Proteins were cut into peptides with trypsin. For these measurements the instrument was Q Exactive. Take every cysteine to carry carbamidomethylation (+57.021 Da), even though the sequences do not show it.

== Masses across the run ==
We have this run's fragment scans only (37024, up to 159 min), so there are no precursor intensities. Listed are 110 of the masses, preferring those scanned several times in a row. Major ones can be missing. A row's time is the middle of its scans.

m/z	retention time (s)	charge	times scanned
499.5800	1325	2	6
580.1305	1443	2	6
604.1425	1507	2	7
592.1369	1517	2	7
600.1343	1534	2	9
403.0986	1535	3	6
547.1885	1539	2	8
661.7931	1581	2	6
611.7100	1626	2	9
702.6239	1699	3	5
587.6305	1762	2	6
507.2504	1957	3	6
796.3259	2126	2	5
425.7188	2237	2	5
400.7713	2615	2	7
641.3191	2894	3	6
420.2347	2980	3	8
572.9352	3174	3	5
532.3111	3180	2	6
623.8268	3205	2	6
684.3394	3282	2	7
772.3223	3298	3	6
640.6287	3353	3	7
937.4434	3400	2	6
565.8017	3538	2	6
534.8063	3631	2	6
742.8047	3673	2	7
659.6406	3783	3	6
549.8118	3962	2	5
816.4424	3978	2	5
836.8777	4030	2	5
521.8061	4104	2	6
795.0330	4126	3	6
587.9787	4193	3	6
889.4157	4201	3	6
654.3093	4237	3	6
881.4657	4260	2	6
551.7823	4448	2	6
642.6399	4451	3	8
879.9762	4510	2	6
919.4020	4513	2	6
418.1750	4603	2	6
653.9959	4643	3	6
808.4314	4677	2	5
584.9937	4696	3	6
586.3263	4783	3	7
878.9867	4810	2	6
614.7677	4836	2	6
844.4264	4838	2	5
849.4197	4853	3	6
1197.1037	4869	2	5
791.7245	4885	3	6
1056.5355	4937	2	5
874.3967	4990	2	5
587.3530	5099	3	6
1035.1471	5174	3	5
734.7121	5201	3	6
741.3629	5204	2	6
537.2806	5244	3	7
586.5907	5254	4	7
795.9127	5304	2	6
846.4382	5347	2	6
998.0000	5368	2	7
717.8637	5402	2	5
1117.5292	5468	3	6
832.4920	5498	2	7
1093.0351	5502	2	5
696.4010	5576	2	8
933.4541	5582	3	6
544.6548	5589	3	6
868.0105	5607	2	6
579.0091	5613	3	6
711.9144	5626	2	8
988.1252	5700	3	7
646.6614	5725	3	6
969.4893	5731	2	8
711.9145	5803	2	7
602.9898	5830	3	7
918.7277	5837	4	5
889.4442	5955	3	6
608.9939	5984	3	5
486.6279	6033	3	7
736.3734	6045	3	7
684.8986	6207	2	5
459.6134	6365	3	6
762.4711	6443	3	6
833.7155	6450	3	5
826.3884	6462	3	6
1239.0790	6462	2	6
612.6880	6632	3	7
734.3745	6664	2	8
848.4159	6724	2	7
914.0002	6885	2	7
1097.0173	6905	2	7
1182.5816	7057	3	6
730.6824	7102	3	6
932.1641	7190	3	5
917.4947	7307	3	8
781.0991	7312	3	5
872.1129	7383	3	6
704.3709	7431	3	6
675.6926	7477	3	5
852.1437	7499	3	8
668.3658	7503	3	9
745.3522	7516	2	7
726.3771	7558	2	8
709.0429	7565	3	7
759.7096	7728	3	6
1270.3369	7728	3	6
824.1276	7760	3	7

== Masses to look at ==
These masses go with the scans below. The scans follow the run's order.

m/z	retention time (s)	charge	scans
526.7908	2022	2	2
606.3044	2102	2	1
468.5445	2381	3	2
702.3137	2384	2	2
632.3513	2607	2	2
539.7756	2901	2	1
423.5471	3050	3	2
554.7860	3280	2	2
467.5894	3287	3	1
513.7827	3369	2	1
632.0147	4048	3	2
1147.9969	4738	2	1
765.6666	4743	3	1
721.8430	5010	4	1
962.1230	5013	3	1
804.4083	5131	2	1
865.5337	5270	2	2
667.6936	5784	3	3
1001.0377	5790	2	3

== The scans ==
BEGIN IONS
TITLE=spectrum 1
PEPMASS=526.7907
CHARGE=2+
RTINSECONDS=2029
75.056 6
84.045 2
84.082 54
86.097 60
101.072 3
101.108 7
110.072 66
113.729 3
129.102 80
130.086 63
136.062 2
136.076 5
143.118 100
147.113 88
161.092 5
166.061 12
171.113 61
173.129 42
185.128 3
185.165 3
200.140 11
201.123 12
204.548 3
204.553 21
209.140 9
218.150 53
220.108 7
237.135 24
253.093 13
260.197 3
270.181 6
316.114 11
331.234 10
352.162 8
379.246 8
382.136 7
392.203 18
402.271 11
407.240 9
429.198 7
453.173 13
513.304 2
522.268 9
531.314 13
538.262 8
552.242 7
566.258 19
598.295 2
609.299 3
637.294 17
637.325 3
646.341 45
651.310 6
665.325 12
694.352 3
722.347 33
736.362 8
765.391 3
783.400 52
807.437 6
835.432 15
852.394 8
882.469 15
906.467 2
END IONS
Top hit: GIVHDEALAK
Certainty: 99%
Interpreted peaks: 84.045: imm E-H2O; 84.082: imm K-NH3; 86.097: imm L/I; 101.108: imm K; 110.072: imm H; 129.102: y1-H2O+; 130.086: y1-NH3+; 143.118: a2+; 147.113: y1+; 171.113: b2+; 185.128: internal-AL; 200.140: y2-H2O+; 201.123: y2-NH3+; 209.140: internal-VH-CO; 218.150: y2+; 237.135: internal-VH; 253.093: internal-HD; 270.181: b3+; 316.114: internal-DEA; 331.234: y3+; 352.162: internal-VHD; 379.246: a4+; 382.136: internal-HDE; 392.203: y7++; 402.271: y4+; 407.240: b4+; 429.198: internal-DEAL; 453.173: internal-HDEA; 513.304: y5-H2O+; 522.268: b5+; 531.314: y5+; 646.341: y6+; 651.310: b6+; 694.352: a7+; 722.347: b7+; 765.391: y7-H2O+; 783.400: y7+; 807.437: a8+; 835.432: b8+; 882.469: y8+; 906.467: b9+

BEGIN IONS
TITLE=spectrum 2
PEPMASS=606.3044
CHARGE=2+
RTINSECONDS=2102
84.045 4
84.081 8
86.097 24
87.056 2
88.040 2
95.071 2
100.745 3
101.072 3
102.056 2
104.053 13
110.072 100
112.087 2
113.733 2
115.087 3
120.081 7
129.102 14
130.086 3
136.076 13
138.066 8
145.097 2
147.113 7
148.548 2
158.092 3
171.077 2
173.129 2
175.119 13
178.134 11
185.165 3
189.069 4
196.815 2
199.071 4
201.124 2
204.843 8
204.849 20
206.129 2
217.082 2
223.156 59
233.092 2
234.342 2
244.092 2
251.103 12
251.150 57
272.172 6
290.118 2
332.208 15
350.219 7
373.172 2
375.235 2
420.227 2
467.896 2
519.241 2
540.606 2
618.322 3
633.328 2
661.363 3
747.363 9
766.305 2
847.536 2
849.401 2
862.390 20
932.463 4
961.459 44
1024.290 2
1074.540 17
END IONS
Top hit: HLVDENESLR
Certainty: 99%
Interpreted peaks: 84.045: imm E-H2O; 86.097: imm L/I; 87.056: imm N; 88.040: imm D; 102.056: imm E; 110.072: imm H; 112.087: imm R-NH3; 158.092: y1-NH3+; 173.129: internal-SL-CO; 175.119: y1+; 199.071: internal-ES-H2O; 201.124: internal-SL; 217.082: internal-ES; 223.156: a2+; 244.092: internal-EN; 251.150: b2+; 332.208: b3-H2O+; 350.219: b3+; 375.235: y3+; 618.322: y5+; 747.363: y6+; 862.390: y7+; 961.459: y8+; 1074.540: y9+

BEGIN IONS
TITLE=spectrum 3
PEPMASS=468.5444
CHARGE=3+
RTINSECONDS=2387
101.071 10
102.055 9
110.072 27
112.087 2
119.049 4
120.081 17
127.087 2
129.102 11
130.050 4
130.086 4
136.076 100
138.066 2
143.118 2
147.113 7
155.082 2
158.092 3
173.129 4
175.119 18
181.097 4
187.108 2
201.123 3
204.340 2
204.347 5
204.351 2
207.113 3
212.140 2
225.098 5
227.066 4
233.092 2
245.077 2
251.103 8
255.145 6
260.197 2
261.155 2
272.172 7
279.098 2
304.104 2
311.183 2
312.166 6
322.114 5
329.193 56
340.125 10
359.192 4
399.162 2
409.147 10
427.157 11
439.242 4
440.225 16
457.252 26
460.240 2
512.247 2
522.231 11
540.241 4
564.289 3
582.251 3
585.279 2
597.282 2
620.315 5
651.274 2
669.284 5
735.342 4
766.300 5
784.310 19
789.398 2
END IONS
Top hit: DSHSIEDYQGPR
Certainty: 99%
Interpreted peaks: 101.071: imm Q; 102.055: imm E; 110.072: imm H; 112.087: imm R-NH3; 127.087: internal-GP-CO; 136.076: imm Y; 155.082: internal-GP; 158.092: y1-NH3+; 173.129: internal-SI-CO; 175.119: y1+; 201.123: internal-SI; 225.098: internal-SH; 227.066: internal-ED-H2O; 245.077: internal-ED; 251.103: internal-DY-CO; 255.145: y2-NH3+; 272.172: y2+; 279.098: internal-DY; 311.183: y3-H2O+; 312.166: y3-NH3+; 322.114: b3-H2O+; 329.193: y3+; 340.125: b3+; 399.162: a4+; 409.147: b4-H2O+; 427.157: b4+; 439.242: y4-H2O+; 440.225: y4-NH3+; 457.252: y4+; 512.247: a5+; 522.231: b5-H2O+; 540.241: b5+; 620.315: y5+; 651.274: b6-H2O+; 669.284: b6+; 735.342: y6+; 766.300: b7-H2O+; 784.310: b7+

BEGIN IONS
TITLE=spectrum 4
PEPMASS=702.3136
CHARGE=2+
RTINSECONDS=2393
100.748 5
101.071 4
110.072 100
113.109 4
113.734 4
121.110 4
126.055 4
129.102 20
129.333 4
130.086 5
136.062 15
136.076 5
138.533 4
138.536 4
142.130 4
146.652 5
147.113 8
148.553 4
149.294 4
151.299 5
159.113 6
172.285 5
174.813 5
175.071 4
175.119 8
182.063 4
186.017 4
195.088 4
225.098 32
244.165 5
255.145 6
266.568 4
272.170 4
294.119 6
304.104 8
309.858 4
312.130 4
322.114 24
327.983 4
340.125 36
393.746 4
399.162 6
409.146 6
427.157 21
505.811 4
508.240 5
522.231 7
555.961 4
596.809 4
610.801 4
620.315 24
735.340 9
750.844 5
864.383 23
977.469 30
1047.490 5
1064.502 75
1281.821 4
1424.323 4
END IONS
The same neutral mass as scan 3, at another charge and at about the same time. Shared peaks include scan 3's b3+, b4+, y1+, y2+, y5+ and y6+.
Top hit: DSHSIEDYQGPR
Certainty: 99%
Interpreted peaks: 101.071: imm Q; 110.072: imm H; 136.076: imm Y; 175.071: a2+; 175.119: y1+; 225.098: internal-SH; 255.145: y2-NH3+; 272.170: y2+; 312.130: a3+; 322.114: b3-H2O+; 340.125: b3+; 399.162: a4+; 409.146: b4-H2O+; 427.157: b4+; 522.231: b5-H2O+; 620.315: y5+; 735.340: y6+; 864.383: y7+; 977.469: y8+; 1064.502: y9+

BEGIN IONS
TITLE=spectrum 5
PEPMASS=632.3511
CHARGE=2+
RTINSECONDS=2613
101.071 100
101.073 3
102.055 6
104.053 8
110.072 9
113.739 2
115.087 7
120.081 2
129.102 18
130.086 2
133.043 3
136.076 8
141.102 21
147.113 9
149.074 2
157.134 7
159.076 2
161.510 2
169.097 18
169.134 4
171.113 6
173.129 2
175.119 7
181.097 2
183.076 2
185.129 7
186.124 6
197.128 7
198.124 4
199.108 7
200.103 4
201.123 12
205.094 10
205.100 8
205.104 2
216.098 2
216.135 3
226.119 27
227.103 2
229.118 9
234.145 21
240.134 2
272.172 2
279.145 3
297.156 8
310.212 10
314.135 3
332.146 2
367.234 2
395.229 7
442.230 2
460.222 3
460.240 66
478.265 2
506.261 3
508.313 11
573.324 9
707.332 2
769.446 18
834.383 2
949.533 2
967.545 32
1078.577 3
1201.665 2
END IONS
Top hit: APQPTPVIPESK
Certainty: 99%
Interpreted peaks: 101.071: imm Q; 102.055: imm E; 129.102: y1-H2O+; 130.086: y1-NH3+; 141.102: a2+; 147.113: y1+; 169.097: b2+; 216.135: y2-H2O+; 234.145: y2+; 279.145: b3-H2O+; 297.156: b3+; 310.212: internal-PVI; 314.135: internal-PES; 395.229: internal-PTPV; 442.230: y4-H2O+; 460.240: y4+; 508.313: internal-PTPVI; 573.324: y5+; 769.446: y7+; 949.533: y9-H2O+; 967.545: y9+; 1078.577: y10-NH3+

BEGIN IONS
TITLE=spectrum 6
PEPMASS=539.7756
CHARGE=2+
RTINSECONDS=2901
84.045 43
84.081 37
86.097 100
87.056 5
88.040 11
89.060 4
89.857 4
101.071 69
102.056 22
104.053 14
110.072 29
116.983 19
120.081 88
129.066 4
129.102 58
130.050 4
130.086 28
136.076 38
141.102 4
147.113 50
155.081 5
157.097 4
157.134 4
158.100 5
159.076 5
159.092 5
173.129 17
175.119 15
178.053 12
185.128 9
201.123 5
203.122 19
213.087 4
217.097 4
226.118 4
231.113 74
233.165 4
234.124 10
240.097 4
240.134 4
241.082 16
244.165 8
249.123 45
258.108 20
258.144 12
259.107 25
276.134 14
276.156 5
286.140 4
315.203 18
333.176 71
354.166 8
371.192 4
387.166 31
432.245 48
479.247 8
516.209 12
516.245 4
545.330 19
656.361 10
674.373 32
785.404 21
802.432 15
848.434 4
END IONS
Top hit: EFQEIVGEK
Certainty: 99%
Interpreted peaks: 84.045: imm E-H2O; 84.081: imm K-NH3; 86.097: imm L/I; 101.071: imm Q; 102.056: a1+; 120.081: imm F; 129.102: y1-H2O+; 130.086: y1-NH3+; 147.113: y1+; 157.097: internal-VG; 240.097: internal-QE-H2O; 249.123: a2+; 258.108: internal-QE; 258.144: y2-H2O+; 259.107: b2-H2O+; 276.134: internal-FQ; 276.156: y2+; 286.140: internal-VGE; 333.176: y3+; 371.192: internal-QEI; 387.166: b3-H2O+; 432.245: y4+; 516.209: b4-H2O+; 545.330: y5+; 656.361: y6-H2O+; 674.373: y6+; 785.404: y7-NH3+; 802.432: y7+

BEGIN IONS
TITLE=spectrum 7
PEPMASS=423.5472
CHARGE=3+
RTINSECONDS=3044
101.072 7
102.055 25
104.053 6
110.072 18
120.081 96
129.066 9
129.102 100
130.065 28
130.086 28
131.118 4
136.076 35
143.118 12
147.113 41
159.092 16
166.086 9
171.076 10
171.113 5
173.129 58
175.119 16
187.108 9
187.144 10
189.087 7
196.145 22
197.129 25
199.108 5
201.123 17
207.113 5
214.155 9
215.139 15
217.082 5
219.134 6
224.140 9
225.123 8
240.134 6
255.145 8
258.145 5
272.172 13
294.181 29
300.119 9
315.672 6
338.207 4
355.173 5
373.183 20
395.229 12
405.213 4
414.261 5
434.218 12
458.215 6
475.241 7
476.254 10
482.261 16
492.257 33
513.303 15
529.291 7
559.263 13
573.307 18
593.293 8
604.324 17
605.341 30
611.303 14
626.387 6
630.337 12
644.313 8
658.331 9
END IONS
Top hit: TDRWVESTFK
Certainty: 99%
Interpreted peaks: 102.055: imm E; 120.081: imm F; 129.102: y1-H2O+; 130.086: y1-NH3+; 147.113: y1+; 159.092: imm W; 189.087: a2+; 217.082: b2+; 294.181: y2+; 355.173: b3-H2O+; 373.183: b3+; 395.229: y3+; 458.215: internal-DRW; 482.261: y4+; 559.263: b4+; 593.293: y5-H2O+; 611.303: y5+; 630.337: a5+; 658.331: b5+

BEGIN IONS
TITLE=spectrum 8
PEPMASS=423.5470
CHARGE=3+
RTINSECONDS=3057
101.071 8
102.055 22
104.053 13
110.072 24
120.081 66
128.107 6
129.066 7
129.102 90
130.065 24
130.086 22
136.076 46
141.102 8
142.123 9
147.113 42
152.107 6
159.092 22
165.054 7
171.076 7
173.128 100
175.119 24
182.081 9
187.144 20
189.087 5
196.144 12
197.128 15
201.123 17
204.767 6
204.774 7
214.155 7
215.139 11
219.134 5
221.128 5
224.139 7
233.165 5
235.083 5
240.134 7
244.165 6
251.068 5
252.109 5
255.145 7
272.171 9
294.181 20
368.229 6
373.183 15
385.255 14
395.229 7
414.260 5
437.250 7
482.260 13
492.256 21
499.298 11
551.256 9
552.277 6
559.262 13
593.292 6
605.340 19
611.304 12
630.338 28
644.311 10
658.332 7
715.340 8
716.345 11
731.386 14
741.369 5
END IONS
The same precursor as scan 7 and at about the same time. The peaks in common include scan 7's b3+, b4+, b5+, y1+, y2+, y3+, y4+ and y5+.
Top hit: TDRWVESTFK
Certainty: 99%
Interpreted peaks: 102.055: imm E; 120.081: imm F; 129.102: y1-H2O+; 130.086: y1-NH3+; 147.113: y1+; 159.092: imm W; 189.087: a2+; 294.181: y2+; 373.183: b3+; 395.229: y3+; 482.260: y4+; 559.262: b4+; 593.292: y5-H2O+; 611.304: y5+; 630.338: a5+; 658.332: b5+

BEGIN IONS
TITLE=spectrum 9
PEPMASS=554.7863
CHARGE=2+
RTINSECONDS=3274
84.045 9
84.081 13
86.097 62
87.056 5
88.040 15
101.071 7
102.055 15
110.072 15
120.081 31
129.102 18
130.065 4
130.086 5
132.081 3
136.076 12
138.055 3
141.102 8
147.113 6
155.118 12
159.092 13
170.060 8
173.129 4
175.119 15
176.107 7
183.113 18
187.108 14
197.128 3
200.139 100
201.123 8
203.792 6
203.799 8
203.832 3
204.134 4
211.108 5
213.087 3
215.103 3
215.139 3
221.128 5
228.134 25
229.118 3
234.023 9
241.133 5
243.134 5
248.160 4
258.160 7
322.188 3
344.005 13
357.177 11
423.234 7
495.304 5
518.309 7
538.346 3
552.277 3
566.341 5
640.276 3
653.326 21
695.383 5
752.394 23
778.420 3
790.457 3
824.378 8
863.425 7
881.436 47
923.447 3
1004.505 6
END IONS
Top hit: NIEVTETFR
Certainty: 99%
Interpreted peaks: 84.045: imm E-H2O; 86.097: imm L/I; 87.056: a1+; 102.055: imm E; 120.081: imm F; 173.129: internal-VT-CO; 175.119: y1+; 183.113: internal-VT-H2O; 200.139: a2+; 201.123: internal-VT; 211.108: b2-NH3+; 215.139: internal-IE-CO; 228.134: b2+; 229.118: internal-EV; 243.134: internal-IE; 322.188: y2+; 357.177: b3+; 423.234: y3+; 552.277: y4+; 653.326: y5+; 752.394: y6+; 863.425: y7-H2O+; 881.436: y7+

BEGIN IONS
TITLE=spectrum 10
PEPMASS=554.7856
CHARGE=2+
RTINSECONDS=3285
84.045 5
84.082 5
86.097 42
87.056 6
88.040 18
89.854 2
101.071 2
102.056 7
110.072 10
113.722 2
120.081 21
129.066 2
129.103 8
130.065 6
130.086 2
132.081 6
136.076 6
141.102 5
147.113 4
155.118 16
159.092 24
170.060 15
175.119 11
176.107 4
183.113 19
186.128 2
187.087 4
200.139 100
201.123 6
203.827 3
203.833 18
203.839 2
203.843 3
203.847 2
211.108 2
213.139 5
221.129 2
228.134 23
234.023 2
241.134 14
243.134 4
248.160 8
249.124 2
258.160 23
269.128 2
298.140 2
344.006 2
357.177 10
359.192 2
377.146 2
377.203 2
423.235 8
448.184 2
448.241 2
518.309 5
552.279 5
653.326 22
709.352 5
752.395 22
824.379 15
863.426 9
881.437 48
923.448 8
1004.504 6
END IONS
Same precursor as scan 9 and at about the same time. Shared peaks include scan 9's b2+, b3+, y1+, y3+, y4+, y5+, y6+ and y7+.
Top hit: NIEVTETFR
Certainty: 99%
Interpreted peaks: 84.045: imm E-H2O; 86.097: imm L/I; 87.056: a1+; 102.056: imm E; 120.081: imm F; 175.119: y1+; 183.113: internal-VT-H2O; 200.139: a2+; 201.123: internal-VT; 211.108: b2-NH3+; 221.129: internal-TF-CO; 228.134: b2+; 243.134: internal-IE; 249.124: internal-TF; 357.177: b3+; 423.235: y3+; 552.279: y4+; 653.326: y5+; 752.395: y6+; 863.426: y7-H2O+; 881.437: y7+
Probably mixed in: WVDNFAETK (2+, m/z 555.27): 147.113: y1+; 248.160: y2+; 377.203: y3+; 448.241: y4+; 709.352: y6+; 824.379: y7+; 923.448: y8+

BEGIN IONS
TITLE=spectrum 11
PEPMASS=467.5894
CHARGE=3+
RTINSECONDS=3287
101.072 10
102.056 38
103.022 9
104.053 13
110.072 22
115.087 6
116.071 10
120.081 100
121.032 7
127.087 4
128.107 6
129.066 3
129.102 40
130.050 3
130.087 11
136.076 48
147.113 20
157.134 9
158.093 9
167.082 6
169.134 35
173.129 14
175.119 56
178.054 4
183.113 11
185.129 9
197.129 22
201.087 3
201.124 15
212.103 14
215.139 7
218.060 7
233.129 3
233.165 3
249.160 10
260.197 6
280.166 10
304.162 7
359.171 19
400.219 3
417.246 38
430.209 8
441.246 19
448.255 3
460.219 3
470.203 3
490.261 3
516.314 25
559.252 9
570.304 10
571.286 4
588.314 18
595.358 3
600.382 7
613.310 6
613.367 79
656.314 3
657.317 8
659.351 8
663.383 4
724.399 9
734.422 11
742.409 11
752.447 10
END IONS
Top hit: KTPNFAEPVLER
Certainty: 99%
Interpreted peaks: 102.056: imm E; 120.081: imm F; 158.093: y1-NH3+; 169.134: internal-PV-CO; 175.119: y1+; 197.129: internal-PV; 201.087: internal-AE; 212.103: internal-PN; 304.162: y2+; 359.171: internal-PNF; 400.219: y3-NH3+; 417.246: y3+; 430.209: internal-PNFA; 441.246: b4+; 460.219: internal-TPNF; 516.314: y4+; 559.252: internal-PNFAE; 570.304: b5-H2O+; 571.286: b5-NH3+; 588.314: b5+; 595.358: y5-H2O+; 613.367: y5+; 659.351: b6+; 724.399: y6-H2O+; 742.409: y6+

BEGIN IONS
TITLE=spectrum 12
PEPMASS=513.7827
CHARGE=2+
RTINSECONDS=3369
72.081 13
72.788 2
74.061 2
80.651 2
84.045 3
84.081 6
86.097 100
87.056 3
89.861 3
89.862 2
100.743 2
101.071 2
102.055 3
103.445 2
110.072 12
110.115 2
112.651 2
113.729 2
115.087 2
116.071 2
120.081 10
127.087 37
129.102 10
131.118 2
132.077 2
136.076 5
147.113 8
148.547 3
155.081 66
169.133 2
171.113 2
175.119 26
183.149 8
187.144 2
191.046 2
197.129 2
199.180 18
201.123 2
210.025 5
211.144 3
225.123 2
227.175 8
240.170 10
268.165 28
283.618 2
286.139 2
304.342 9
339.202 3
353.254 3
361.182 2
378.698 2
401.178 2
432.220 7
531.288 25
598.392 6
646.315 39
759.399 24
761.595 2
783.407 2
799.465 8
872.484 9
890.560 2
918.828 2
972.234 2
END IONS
Top hit: GPLLDVAADR
Certainty: 99%
Interpreted peaks: 72.081: imm V; 86.097: imm L/I; 127.087: a2+; 155.081: b2+; 171.113: internal-VA; 175.119: y1+; 183.149: internal-PL-CO; 199.180: internal-LL-CO; 211.144: internal-PL; 227.175: internal-LL; 240.170: a3+; 268.165: b3+; 286.139: internal-DVA; 361.182: y3+; 432.220: y4+; 531.288: y5+; 646.315: y6+; 759.399: y7+; 872.484: y8+

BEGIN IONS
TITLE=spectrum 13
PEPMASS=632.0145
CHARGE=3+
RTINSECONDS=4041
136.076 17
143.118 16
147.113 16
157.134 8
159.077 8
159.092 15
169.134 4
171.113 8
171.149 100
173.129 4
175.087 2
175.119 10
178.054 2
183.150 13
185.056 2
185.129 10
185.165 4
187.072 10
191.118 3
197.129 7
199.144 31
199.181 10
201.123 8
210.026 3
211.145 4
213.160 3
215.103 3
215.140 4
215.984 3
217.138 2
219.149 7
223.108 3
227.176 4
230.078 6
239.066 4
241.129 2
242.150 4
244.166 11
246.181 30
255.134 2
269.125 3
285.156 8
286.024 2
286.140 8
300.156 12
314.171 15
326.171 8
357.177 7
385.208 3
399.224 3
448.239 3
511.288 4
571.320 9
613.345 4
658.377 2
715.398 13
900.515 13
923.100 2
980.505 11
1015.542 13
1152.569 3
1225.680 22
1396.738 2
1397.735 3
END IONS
Top hit: VVDALGNPIDGKGPLSDVK
Certainty: 99%
Interpreted peaks: 143.118: internal-LG-CO; 147.113: y1+; 157.134: internal-AL-CO; 159.077: internal-DA-CO; 171.113: internal-LG; 171.149: a2+; 173.129: internal-LS-CO; 183.150: internal-PI-CO; 185.129: internal-AL; 187.072: internal-DA; 199.144: b2+; 201.123: internal-LS; 211.145: internal-PI; 215.103: internal-VD; 242.150: internal-ALG; 246.181: y2+; 269.125: internal-GNP; 285.156: internal-LGN; 286.140: internal-VDA; 300.156: internal-DAL; 314.171: b3+; 326.171: internal-PID; 357.177: internal-DALG; 385.208: b4+; 399.224: internal-VDAL; 448.239: y4+; 511.288: internal-PIDGK; 613.345: y12++; 658.377: y6+; 715.398: y7+; 900.515: y9+; 1015.542: y10+; 1225.680: y12+; 1396.738: y14+; 1397.735: y14+ iso1

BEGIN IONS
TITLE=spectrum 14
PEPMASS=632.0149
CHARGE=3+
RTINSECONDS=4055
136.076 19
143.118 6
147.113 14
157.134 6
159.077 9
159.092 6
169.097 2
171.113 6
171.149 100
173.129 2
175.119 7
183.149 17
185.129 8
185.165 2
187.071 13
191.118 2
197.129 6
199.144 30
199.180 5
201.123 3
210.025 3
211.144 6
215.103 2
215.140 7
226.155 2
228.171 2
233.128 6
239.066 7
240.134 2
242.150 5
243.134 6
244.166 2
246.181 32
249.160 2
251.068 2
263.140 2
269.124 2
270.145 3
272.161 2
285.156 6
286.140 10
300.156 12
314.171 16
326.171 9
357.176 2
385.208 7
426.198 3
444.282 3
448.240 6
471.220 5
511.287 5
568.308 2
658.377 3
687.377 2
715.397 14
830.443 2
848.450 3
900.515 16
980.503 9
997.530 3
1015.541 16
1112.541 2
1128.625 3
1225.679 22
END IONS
Same precursor as scan 13 and at about the same time. Shared peaks include scan 13's y1+, y2+, y4+, y6+, y7+, y9+, y10+ and y12+.
Top hit: VVDALGNPIDGKGPLSDVK
Certainty: 99%
Interpreted peaks: 143.118: internal-LG-CO; 147.113: y1+; 157.134: internal-AL-CO; 159.077: internal-DA-CO; 171.113: internal-LG; 171.149: a2+; 173.129: internal-LS-CO; 183.149: internal-PI-CO; 185.129: internal-AL; 187.071: internal-DA; 199.144: b2+; 201.123: internal-LS; 211.144: internal-PI; 215.103: internal-VD; 228.171: y2-H2O+; 242.150: internal-ALG; 246.181: y2+; 269.124: internal-GNP; 272.161: y5-H2O++; 285.156: internal-LGN; 286.140: internal-VDA; 300.156: internal-DAL; 314.171: b3+; 326.171: internal-PID; 357.176: internal-DALG; 385.208: b4+; 448.240: y4+; 511.287: internal-PIDGK; 568.308: internal-PIDGKG; 658.377: y6+; 715.397: y7+; 848.450: y17++; 900.515: y9+; 997.530: y10-H2O+; 1015.541: y10+; 1128.625: y11+; 1225.679: y12+

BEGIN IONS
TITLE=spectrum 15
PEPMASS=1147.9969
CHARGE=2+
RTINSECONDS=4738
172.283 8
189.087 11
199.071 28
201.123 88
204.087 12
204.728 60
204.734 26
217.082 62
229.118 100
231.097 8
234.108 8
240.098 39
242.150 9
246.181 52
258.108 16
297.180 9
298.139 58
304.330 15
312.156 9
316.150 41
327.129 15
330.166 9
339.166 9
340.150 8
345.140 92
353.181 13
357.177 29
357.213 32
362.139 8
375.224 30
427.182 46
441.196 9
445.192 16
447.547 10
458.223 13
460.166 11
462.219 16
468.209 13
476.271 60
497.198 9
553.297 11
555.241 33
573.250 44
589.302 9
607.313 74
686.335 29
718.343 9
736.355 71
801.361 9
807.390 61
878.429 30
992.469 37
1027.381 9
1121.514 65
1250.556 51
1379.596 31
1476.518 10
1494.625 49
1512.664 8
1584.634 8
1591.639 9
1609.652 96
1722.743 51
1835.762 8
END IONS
Top hit: DLSEQLDDEEENAAEMTEVK
Certainty: 99%
Interpreted peaks: 189.087: internal-SE-CO; 199.071: internal-SE-H2O; 201.123: a2+; 217.082: internal-SE; 229.118: b2+; 231.097: internal-TE; 240.098: internal-EQ-H2O; 242.150: internal-QL; 246.181: y2+; 258.108: internal-EQ; 298.139: b3-H2O+; 312.156: internal-LSE-H2O; 316.150: b3+; 327.129: internal-SEQ-H2O; 330.166: internal-LSE; 345.140: internal-SEQ; 357.177: internal-QLD; 357.213: y3-H2O+; 362.139: internal-EMT; 375.224: y3+; 427.182: b4-H2O+; 445.192: b4+; 458.223: internal-LSEQ; 476.271: y4+; 555.241: b5-H2O+; 573.250: b5+; 589.302: y5-H2O+; 607.313: y5+; 686.335: b6+; 718.343: y6-H2O+; 736.355: y6+; 801.361: b7+; 807.390: y7+; 878.429: y8+; 992.469: y9+; 1121.514: y10+; 1250.556: y11+; 1379.596: y12+; 1494.625: y13+; 1591.639: y14-H2O+; 1609.652: y14+; 1722.743: y15+

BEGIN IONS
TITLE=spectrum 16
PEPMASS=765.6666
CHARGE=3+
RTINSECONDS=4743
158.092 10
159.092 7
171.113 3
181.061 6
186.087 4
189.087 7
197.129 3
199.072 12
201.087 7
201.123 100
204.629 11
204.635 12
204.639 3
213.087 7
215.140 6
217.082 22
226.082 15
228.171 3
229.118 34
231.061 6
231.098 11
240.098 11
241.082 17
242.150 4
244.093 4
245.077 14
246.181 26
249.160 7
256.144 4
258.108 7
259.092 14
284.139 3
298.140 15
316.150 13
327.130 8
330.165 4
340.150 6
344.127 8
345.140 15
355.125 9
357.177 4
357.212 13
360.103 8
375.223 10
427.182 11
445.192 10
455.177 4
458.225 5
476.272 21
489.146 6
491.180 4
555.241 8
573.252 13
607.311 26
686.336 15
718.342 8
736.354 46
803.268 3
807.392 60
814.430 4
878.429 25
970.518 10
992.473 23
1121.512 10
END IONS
Same neutral mass as scan 15, at another charge and at about the same time. Shared peaks include that scan's y3+, y4+, y5+, y6+, y7+, y8+, y9+ and y10+.
Top hit: DLSEQLDDEEENAAEMTEVK
Certainty: 99%
Interpreted peaks: 158.092: internal-NA-CO; 186.087: internal-NA; 189.087: internal-SE-CO; 199.072: internal-SE-H2O; 201.087: internal-AE; 201.123: a2+; 213.087: internal-TE-H2O; 217.082: internal-SE; 226.082: internal-EN-H2O; 228.171: y2-H2O+; 229.118: b2+; 231.061: internal-DD; 231.098: internal-TE; 240.098: internal-EQ-H2O; 241.082: internal-EE-H2O; 242.150: internal-QL; 244.093: internal-EN; 245.077: internal-DE; 246.181: y2+; 258.108: internal-EQ; 259.092: internal-EE; 298.140: b3-H2O+; 316.150: b3+; 327.130: internal-SEQ-H2O; 330.165: internal-LSE; 345.140: internal-SEQ; 357.177: internal-QLD; 357.212: y3-H2O+; 360.103: internal-DDE; 375.223: y3+; 427.182: b4-H2O+; 445.192: b4+; 458.225: internal-LSEQ; 476.272: y4+; 489.146: internal-DDEE; 491.180: internal-EMTE; 555.241: b5-H2O+; 573.252: b5+; 607.311: y5+; 686.336: b6+; 718.342: y6-H2O+; 736.354: y6+; 807.392: y7+; 878.429: y8+; 992.473: y9+; 1121.512: y10+

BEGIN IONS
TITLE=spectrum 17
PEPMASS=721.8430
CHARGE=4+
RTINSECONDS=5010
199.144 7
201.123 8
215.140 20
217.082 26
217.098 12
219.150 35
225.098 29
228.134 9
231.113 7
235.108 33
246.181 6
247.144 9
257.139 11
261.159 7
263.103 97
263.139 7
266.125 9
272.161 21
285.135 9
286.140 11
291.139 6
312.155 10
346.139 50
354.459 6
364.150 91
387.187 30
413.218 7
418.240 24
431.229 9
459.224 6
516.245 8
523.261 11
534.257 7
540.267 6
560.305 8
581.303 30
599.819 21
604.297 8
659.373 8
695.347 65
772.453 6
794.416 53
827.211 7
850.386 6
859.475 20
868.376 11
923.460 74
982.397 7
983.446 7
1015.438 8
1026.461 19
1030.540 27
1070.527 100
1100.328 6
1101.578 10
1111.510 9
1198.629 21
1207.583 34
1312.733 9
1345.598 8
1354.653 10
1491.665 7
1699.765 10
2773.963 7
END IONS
Top hit: SVFDTIGISHQCGQFHFEVNYGSVR
Certainty: 95%
Interpreted peaks: 272.161: internal-TIG; 346.139: internal-FDT-H2O; 364.150: internal-FDT; 387.187: internal-DTIG; 418.240: y4+; 581.303: y5+; 604.297: y10++; 695.347: y6+; 794.416: y7+; 850.386: y14++; 923.460: y8+; 1026.461: y17++; 1070.527: y9+; 1111.510: y19++; 1207.583: y10+; 1354.653: y11+; 1699.765: y14+

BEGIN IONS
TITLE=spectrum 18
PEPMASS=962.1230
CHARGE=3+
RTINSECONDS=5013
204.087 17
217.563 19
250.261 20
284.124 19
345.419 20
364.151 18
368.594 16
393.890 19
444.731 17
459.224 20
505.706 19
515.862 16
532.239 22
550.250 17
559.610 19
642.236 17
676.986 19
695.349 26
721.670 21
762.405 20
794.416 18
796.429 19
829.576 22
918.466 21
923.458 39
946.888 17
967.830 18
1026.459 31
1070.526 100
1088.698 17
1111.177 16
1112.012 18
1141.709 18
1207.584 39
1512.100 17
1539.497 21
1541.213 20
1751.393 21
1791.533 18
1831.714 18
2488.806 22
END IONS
The same neutral mass as scan 17, at another charge and at about the same time. The peaks in common include that scan's y6+, y7+, y8+, y9+, y10+ and y17++.
Top hit: SVFDTIGISHQCGQFHFEVNYGSVR
Certainty: 90%
Interpreted peaks: 364.151: internal-FDT; 532.239: b5-H2O+; 550.250: b5+; 695.349: y6+; 794.416: y7+; 923.458: y8+; 1026.459: y17++; 1070.526: y9+; 1207.584: y10+

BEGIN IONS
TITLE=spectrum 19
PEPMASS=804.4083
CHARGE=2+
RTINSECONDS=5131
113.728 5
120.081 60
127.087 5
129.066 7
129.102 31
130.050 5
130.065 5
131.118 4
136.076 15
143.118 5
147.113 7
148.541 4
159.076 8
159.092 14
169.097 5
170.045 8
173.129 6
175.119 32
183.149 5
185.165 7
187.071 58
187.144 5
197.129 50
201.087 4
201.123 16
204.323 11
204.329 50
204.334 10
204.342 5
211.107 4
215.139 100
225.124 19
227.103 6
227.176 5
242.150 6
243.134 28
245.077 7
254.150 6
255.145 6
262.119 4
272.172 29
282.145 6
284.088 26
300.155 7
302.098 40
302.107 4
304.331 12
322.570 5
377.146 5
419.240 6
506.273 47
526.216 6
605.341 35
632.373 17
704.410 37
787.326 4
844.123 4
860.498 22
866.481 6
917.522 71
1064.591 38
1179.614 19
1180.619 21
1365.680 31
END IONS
Top hit: EIGEDFGGVVVSFPR
Certainty: 99%
Interpreted peaks: 120.081: imm F; 159.076: internal-GE-CO; 175.119: y1+; 187.071: internal-GE; 215.139: a2+; 225.124: b2-H2O+; 243.134: b2+; 245.077: internal-ED; 255.145: y2-NH3+; 262.119: internal-FGG; 272.172: y2+; 282.145: b3-H2O+; 284.088: internal-GED-H2O; 300.155: b3+; 302.098: internal-GED; 377.146: internal-DFGG; 419.240: y3+; 506.273: y4+; 526.216: b5-H2O+; 605.341: y5+; 704.410: y6+; 787.326: b8-H2O+; 860.498: y8+; 917.522: y9+; 1064.591: y10+; 1179.614: y11+; 1180.619: y11+ iso1; 1365.680: y13+

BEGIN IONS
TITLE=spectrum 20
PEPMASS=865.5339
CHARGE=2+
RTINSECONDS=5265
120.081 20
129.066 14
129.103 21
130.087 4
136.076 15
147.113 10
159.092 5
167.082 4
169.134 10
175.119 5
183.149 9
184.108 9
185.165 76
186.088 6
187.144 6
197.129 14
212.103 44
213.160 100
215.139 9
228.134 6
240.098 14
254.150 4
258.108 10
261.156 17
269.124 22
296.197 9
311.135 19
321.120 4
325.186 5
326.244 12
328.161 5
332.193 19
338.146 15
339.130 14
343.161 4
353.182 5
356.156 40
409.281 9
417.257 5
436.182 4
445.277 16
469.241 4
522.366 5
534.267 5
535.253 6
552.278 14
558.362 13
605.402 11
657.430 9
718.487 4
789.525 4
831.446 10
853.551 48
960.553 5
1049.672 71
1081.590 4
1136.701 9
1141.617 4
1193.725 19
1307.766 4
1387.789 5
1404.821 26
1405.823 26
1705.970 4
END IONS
Top hit: VILPNGSPVPVVLLANK
Certainty: 99%
Interpreted peaks: 129.103: y1-H2O+; 130.087: y1-NH3+; 147.113: y1+; 169.134: internal-PV-CO; 184.108: internal-PN-CO; 185.165: a2+; 186.088: internal-AN; 197.129: internal-PV; 212.103: internal-PN; 213.160: b2+; 261.156: y2+; 269.124: internal-PNG; 296.197: internal-VPV; 325.186: internal-LPN; 326.244: b3+; 332.193: y3+; 356.156: internal-PNGS; 409.281: internal-PVVL; 445.277: y4+; 522.366: internal-PVVLL; 552.278: internal-PNGSPV; 558.362: y5+; 605.402: internal-PVPVVL; 657.430: y6+; 853.551: y8+; 1049.672: y10+; 1136.701: y11+; 1193.725: y12+; 1307.766: y13+; 1387.789: y14-NH3+; 1404.821: y14+; 1405.823: y14+ iso1

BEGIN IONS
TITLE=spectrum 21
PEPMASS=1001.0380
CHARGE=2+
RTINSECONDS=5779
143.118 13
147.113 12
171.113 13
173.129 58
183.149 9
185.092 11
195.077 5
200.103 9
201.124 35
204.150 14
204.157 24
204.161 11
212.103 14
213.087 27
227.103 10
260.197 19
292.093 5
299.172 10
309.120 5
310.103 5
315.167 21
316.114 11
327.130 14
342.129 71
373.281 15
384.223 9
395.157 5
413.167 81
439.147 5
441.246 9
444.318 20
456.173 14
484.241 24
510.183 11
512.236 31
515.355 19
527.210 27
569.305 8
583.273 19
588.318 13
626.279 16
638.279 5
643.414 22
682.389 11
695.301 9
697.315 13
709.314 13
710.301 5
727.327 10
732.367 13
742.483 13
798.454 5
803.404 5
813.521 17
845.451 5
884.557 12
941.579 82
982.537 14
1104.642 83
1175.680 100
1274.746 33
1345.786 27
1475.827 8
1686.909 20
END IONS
Top hit: SINPDEAVAYGAAVQAAILK
Certainty: 99%
Interpreted peaks: 143.118: internal-AV-CO; 147.113: y1+; 171.113: internal-AV; 173.129: a2+; 185.092: internal-PD-CO; 200.103: internal-QA; 201.124: b2+; 212.103: internal-NP; 213.087: internal-PD; 260.197: y2+; 299.172: internal-AVQ; 315.167: b3+; 316.114: internal-DEA; 327.130: internal-NPD; 342.129: internal-PDE; 373.281: y3+; 384.223: internal-QAAI; 413.167: internal-PDEA; 444.318: y4+; 456.173: internal-NPDE; 512.236: internal-PDEAV; 515.355: y5+; 583.273: internal-PDEAVA; 638.279: b6-H2O+; 643.414: y6+; 709.314: b7-H2O+; 710.301: b7-NH3+; 727.327: b7+; 742.483: y7+; 813.521: y8+; 884.557: y9+; 941.579: y10+; 1104.642: y11+; 1175.680: y12+; 1274.746: y13+; 1345.786: y14+; 1686.909: y17+

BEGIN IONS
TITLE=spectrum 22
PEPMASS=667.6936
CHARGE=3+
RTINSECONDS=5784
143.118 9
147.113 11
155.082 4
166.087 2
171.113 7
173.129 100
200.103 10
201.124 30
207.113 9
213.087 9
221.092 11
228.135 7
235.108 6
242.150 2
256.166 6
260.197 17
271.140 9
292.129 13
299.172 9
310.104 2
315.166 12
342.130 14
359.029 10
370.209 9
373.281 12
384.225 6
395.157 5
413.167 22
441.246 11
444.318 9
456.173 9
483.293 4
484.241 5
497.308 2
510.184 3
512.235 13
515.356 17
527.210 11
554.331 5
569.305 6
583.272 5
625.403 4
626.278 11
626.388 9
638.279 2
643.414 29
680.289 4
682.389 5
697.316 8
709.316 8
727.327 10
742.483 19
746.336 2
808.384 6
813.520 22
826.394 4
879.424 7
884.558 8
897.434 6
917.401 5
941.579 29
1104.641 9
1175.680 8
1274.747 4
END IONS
Same neutral mass as scan 21, at another charge and at about the same time. The peaks in common include that scan's y6+, y7+, y8+, y9+, y10+, y11+, y12+ and y13+.
Top hit: SINPDEAVAYGAAVQAAILK
Certainty: 99%
Interpreted peaks: 143.118: internal-AV-CO; 147.113: y1+; 171.113: internal-AV; 173.129: a2+; 200.103: internal-QA; 201.124: b2+; 207.113: internal-AY-CO; 213.087: internal-PD; 221.092: internal-YG; 228.135: internal-IN; 235.108: internal-AY; 242.150: internal-AVA; 256.166: internal-AAI; 260.197: y2+; 271.140: internal-QAA; 292.129: internal-AYG; 299.172: internal-AVQ; 315.166: b3+; 342.130: internal-PDE; 370.209: internal-AAVQ; 373.281: y3+; 384.225: internal-QAAI; 413.167: internal-PDEA; 444.318: y4+; 456.173: internal-NPDE; 512.235: internal-PDEAV; 515.356: y5+; 583.272: internal-PDEAVA; 626.388: y6-NH3+; 638.279: b6-H2O+; 643.414: y6+; 709.316: b7-H2O+; 727.327: b7+; 742.483: y7+; 808.384: b8-H2O+; 813.520: y8+; 826.394: b8+; 879.424: b9-H2O+; 884.558: y9+; 897.434: b9+; 941.579: y10+; 1104.641: y11+; 1175.680: y12+; 1274.747: y13+

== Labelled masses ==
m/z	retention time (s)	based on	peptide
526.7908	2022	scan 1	GIVHDEALAK
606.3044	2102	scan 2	HLVDENESLR
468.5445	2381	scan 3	DSHSIEDYQGPR
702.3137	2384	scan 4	DSHSIEDYQGPR
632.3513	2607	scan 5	APQPTPVIPESK
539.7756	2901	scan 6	EFQEIVGEK
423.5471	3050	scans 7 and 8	TDRWVESTFK
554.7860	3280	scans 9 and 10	NIEVTETFR
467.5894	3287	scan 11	KTPNFAEPVLER
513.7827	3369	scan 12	GPLLDVAADR
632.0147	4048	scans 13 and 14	VVDALGNPIDGKGPLSDVK
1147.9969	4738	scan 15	DLSEQLDDEEENAAEMTEVK
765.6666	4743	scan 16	DLSEQLDDEEENAAEMTEVK
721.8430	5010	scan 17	SVFDTIGISHQCGQFHFEVNYGSVR
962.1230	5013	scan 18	SVFDTIGISHQCGQFHFEVNYGSVR
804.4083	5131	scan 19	EIGEDFGGVVVSFPR
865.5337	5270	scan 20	VILPNGSPVPVVLLANK
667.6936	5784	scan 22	SINPDEAVAYGAAVQAAILK
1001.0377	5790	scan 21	SINPDEAVAYGAAVQAAILK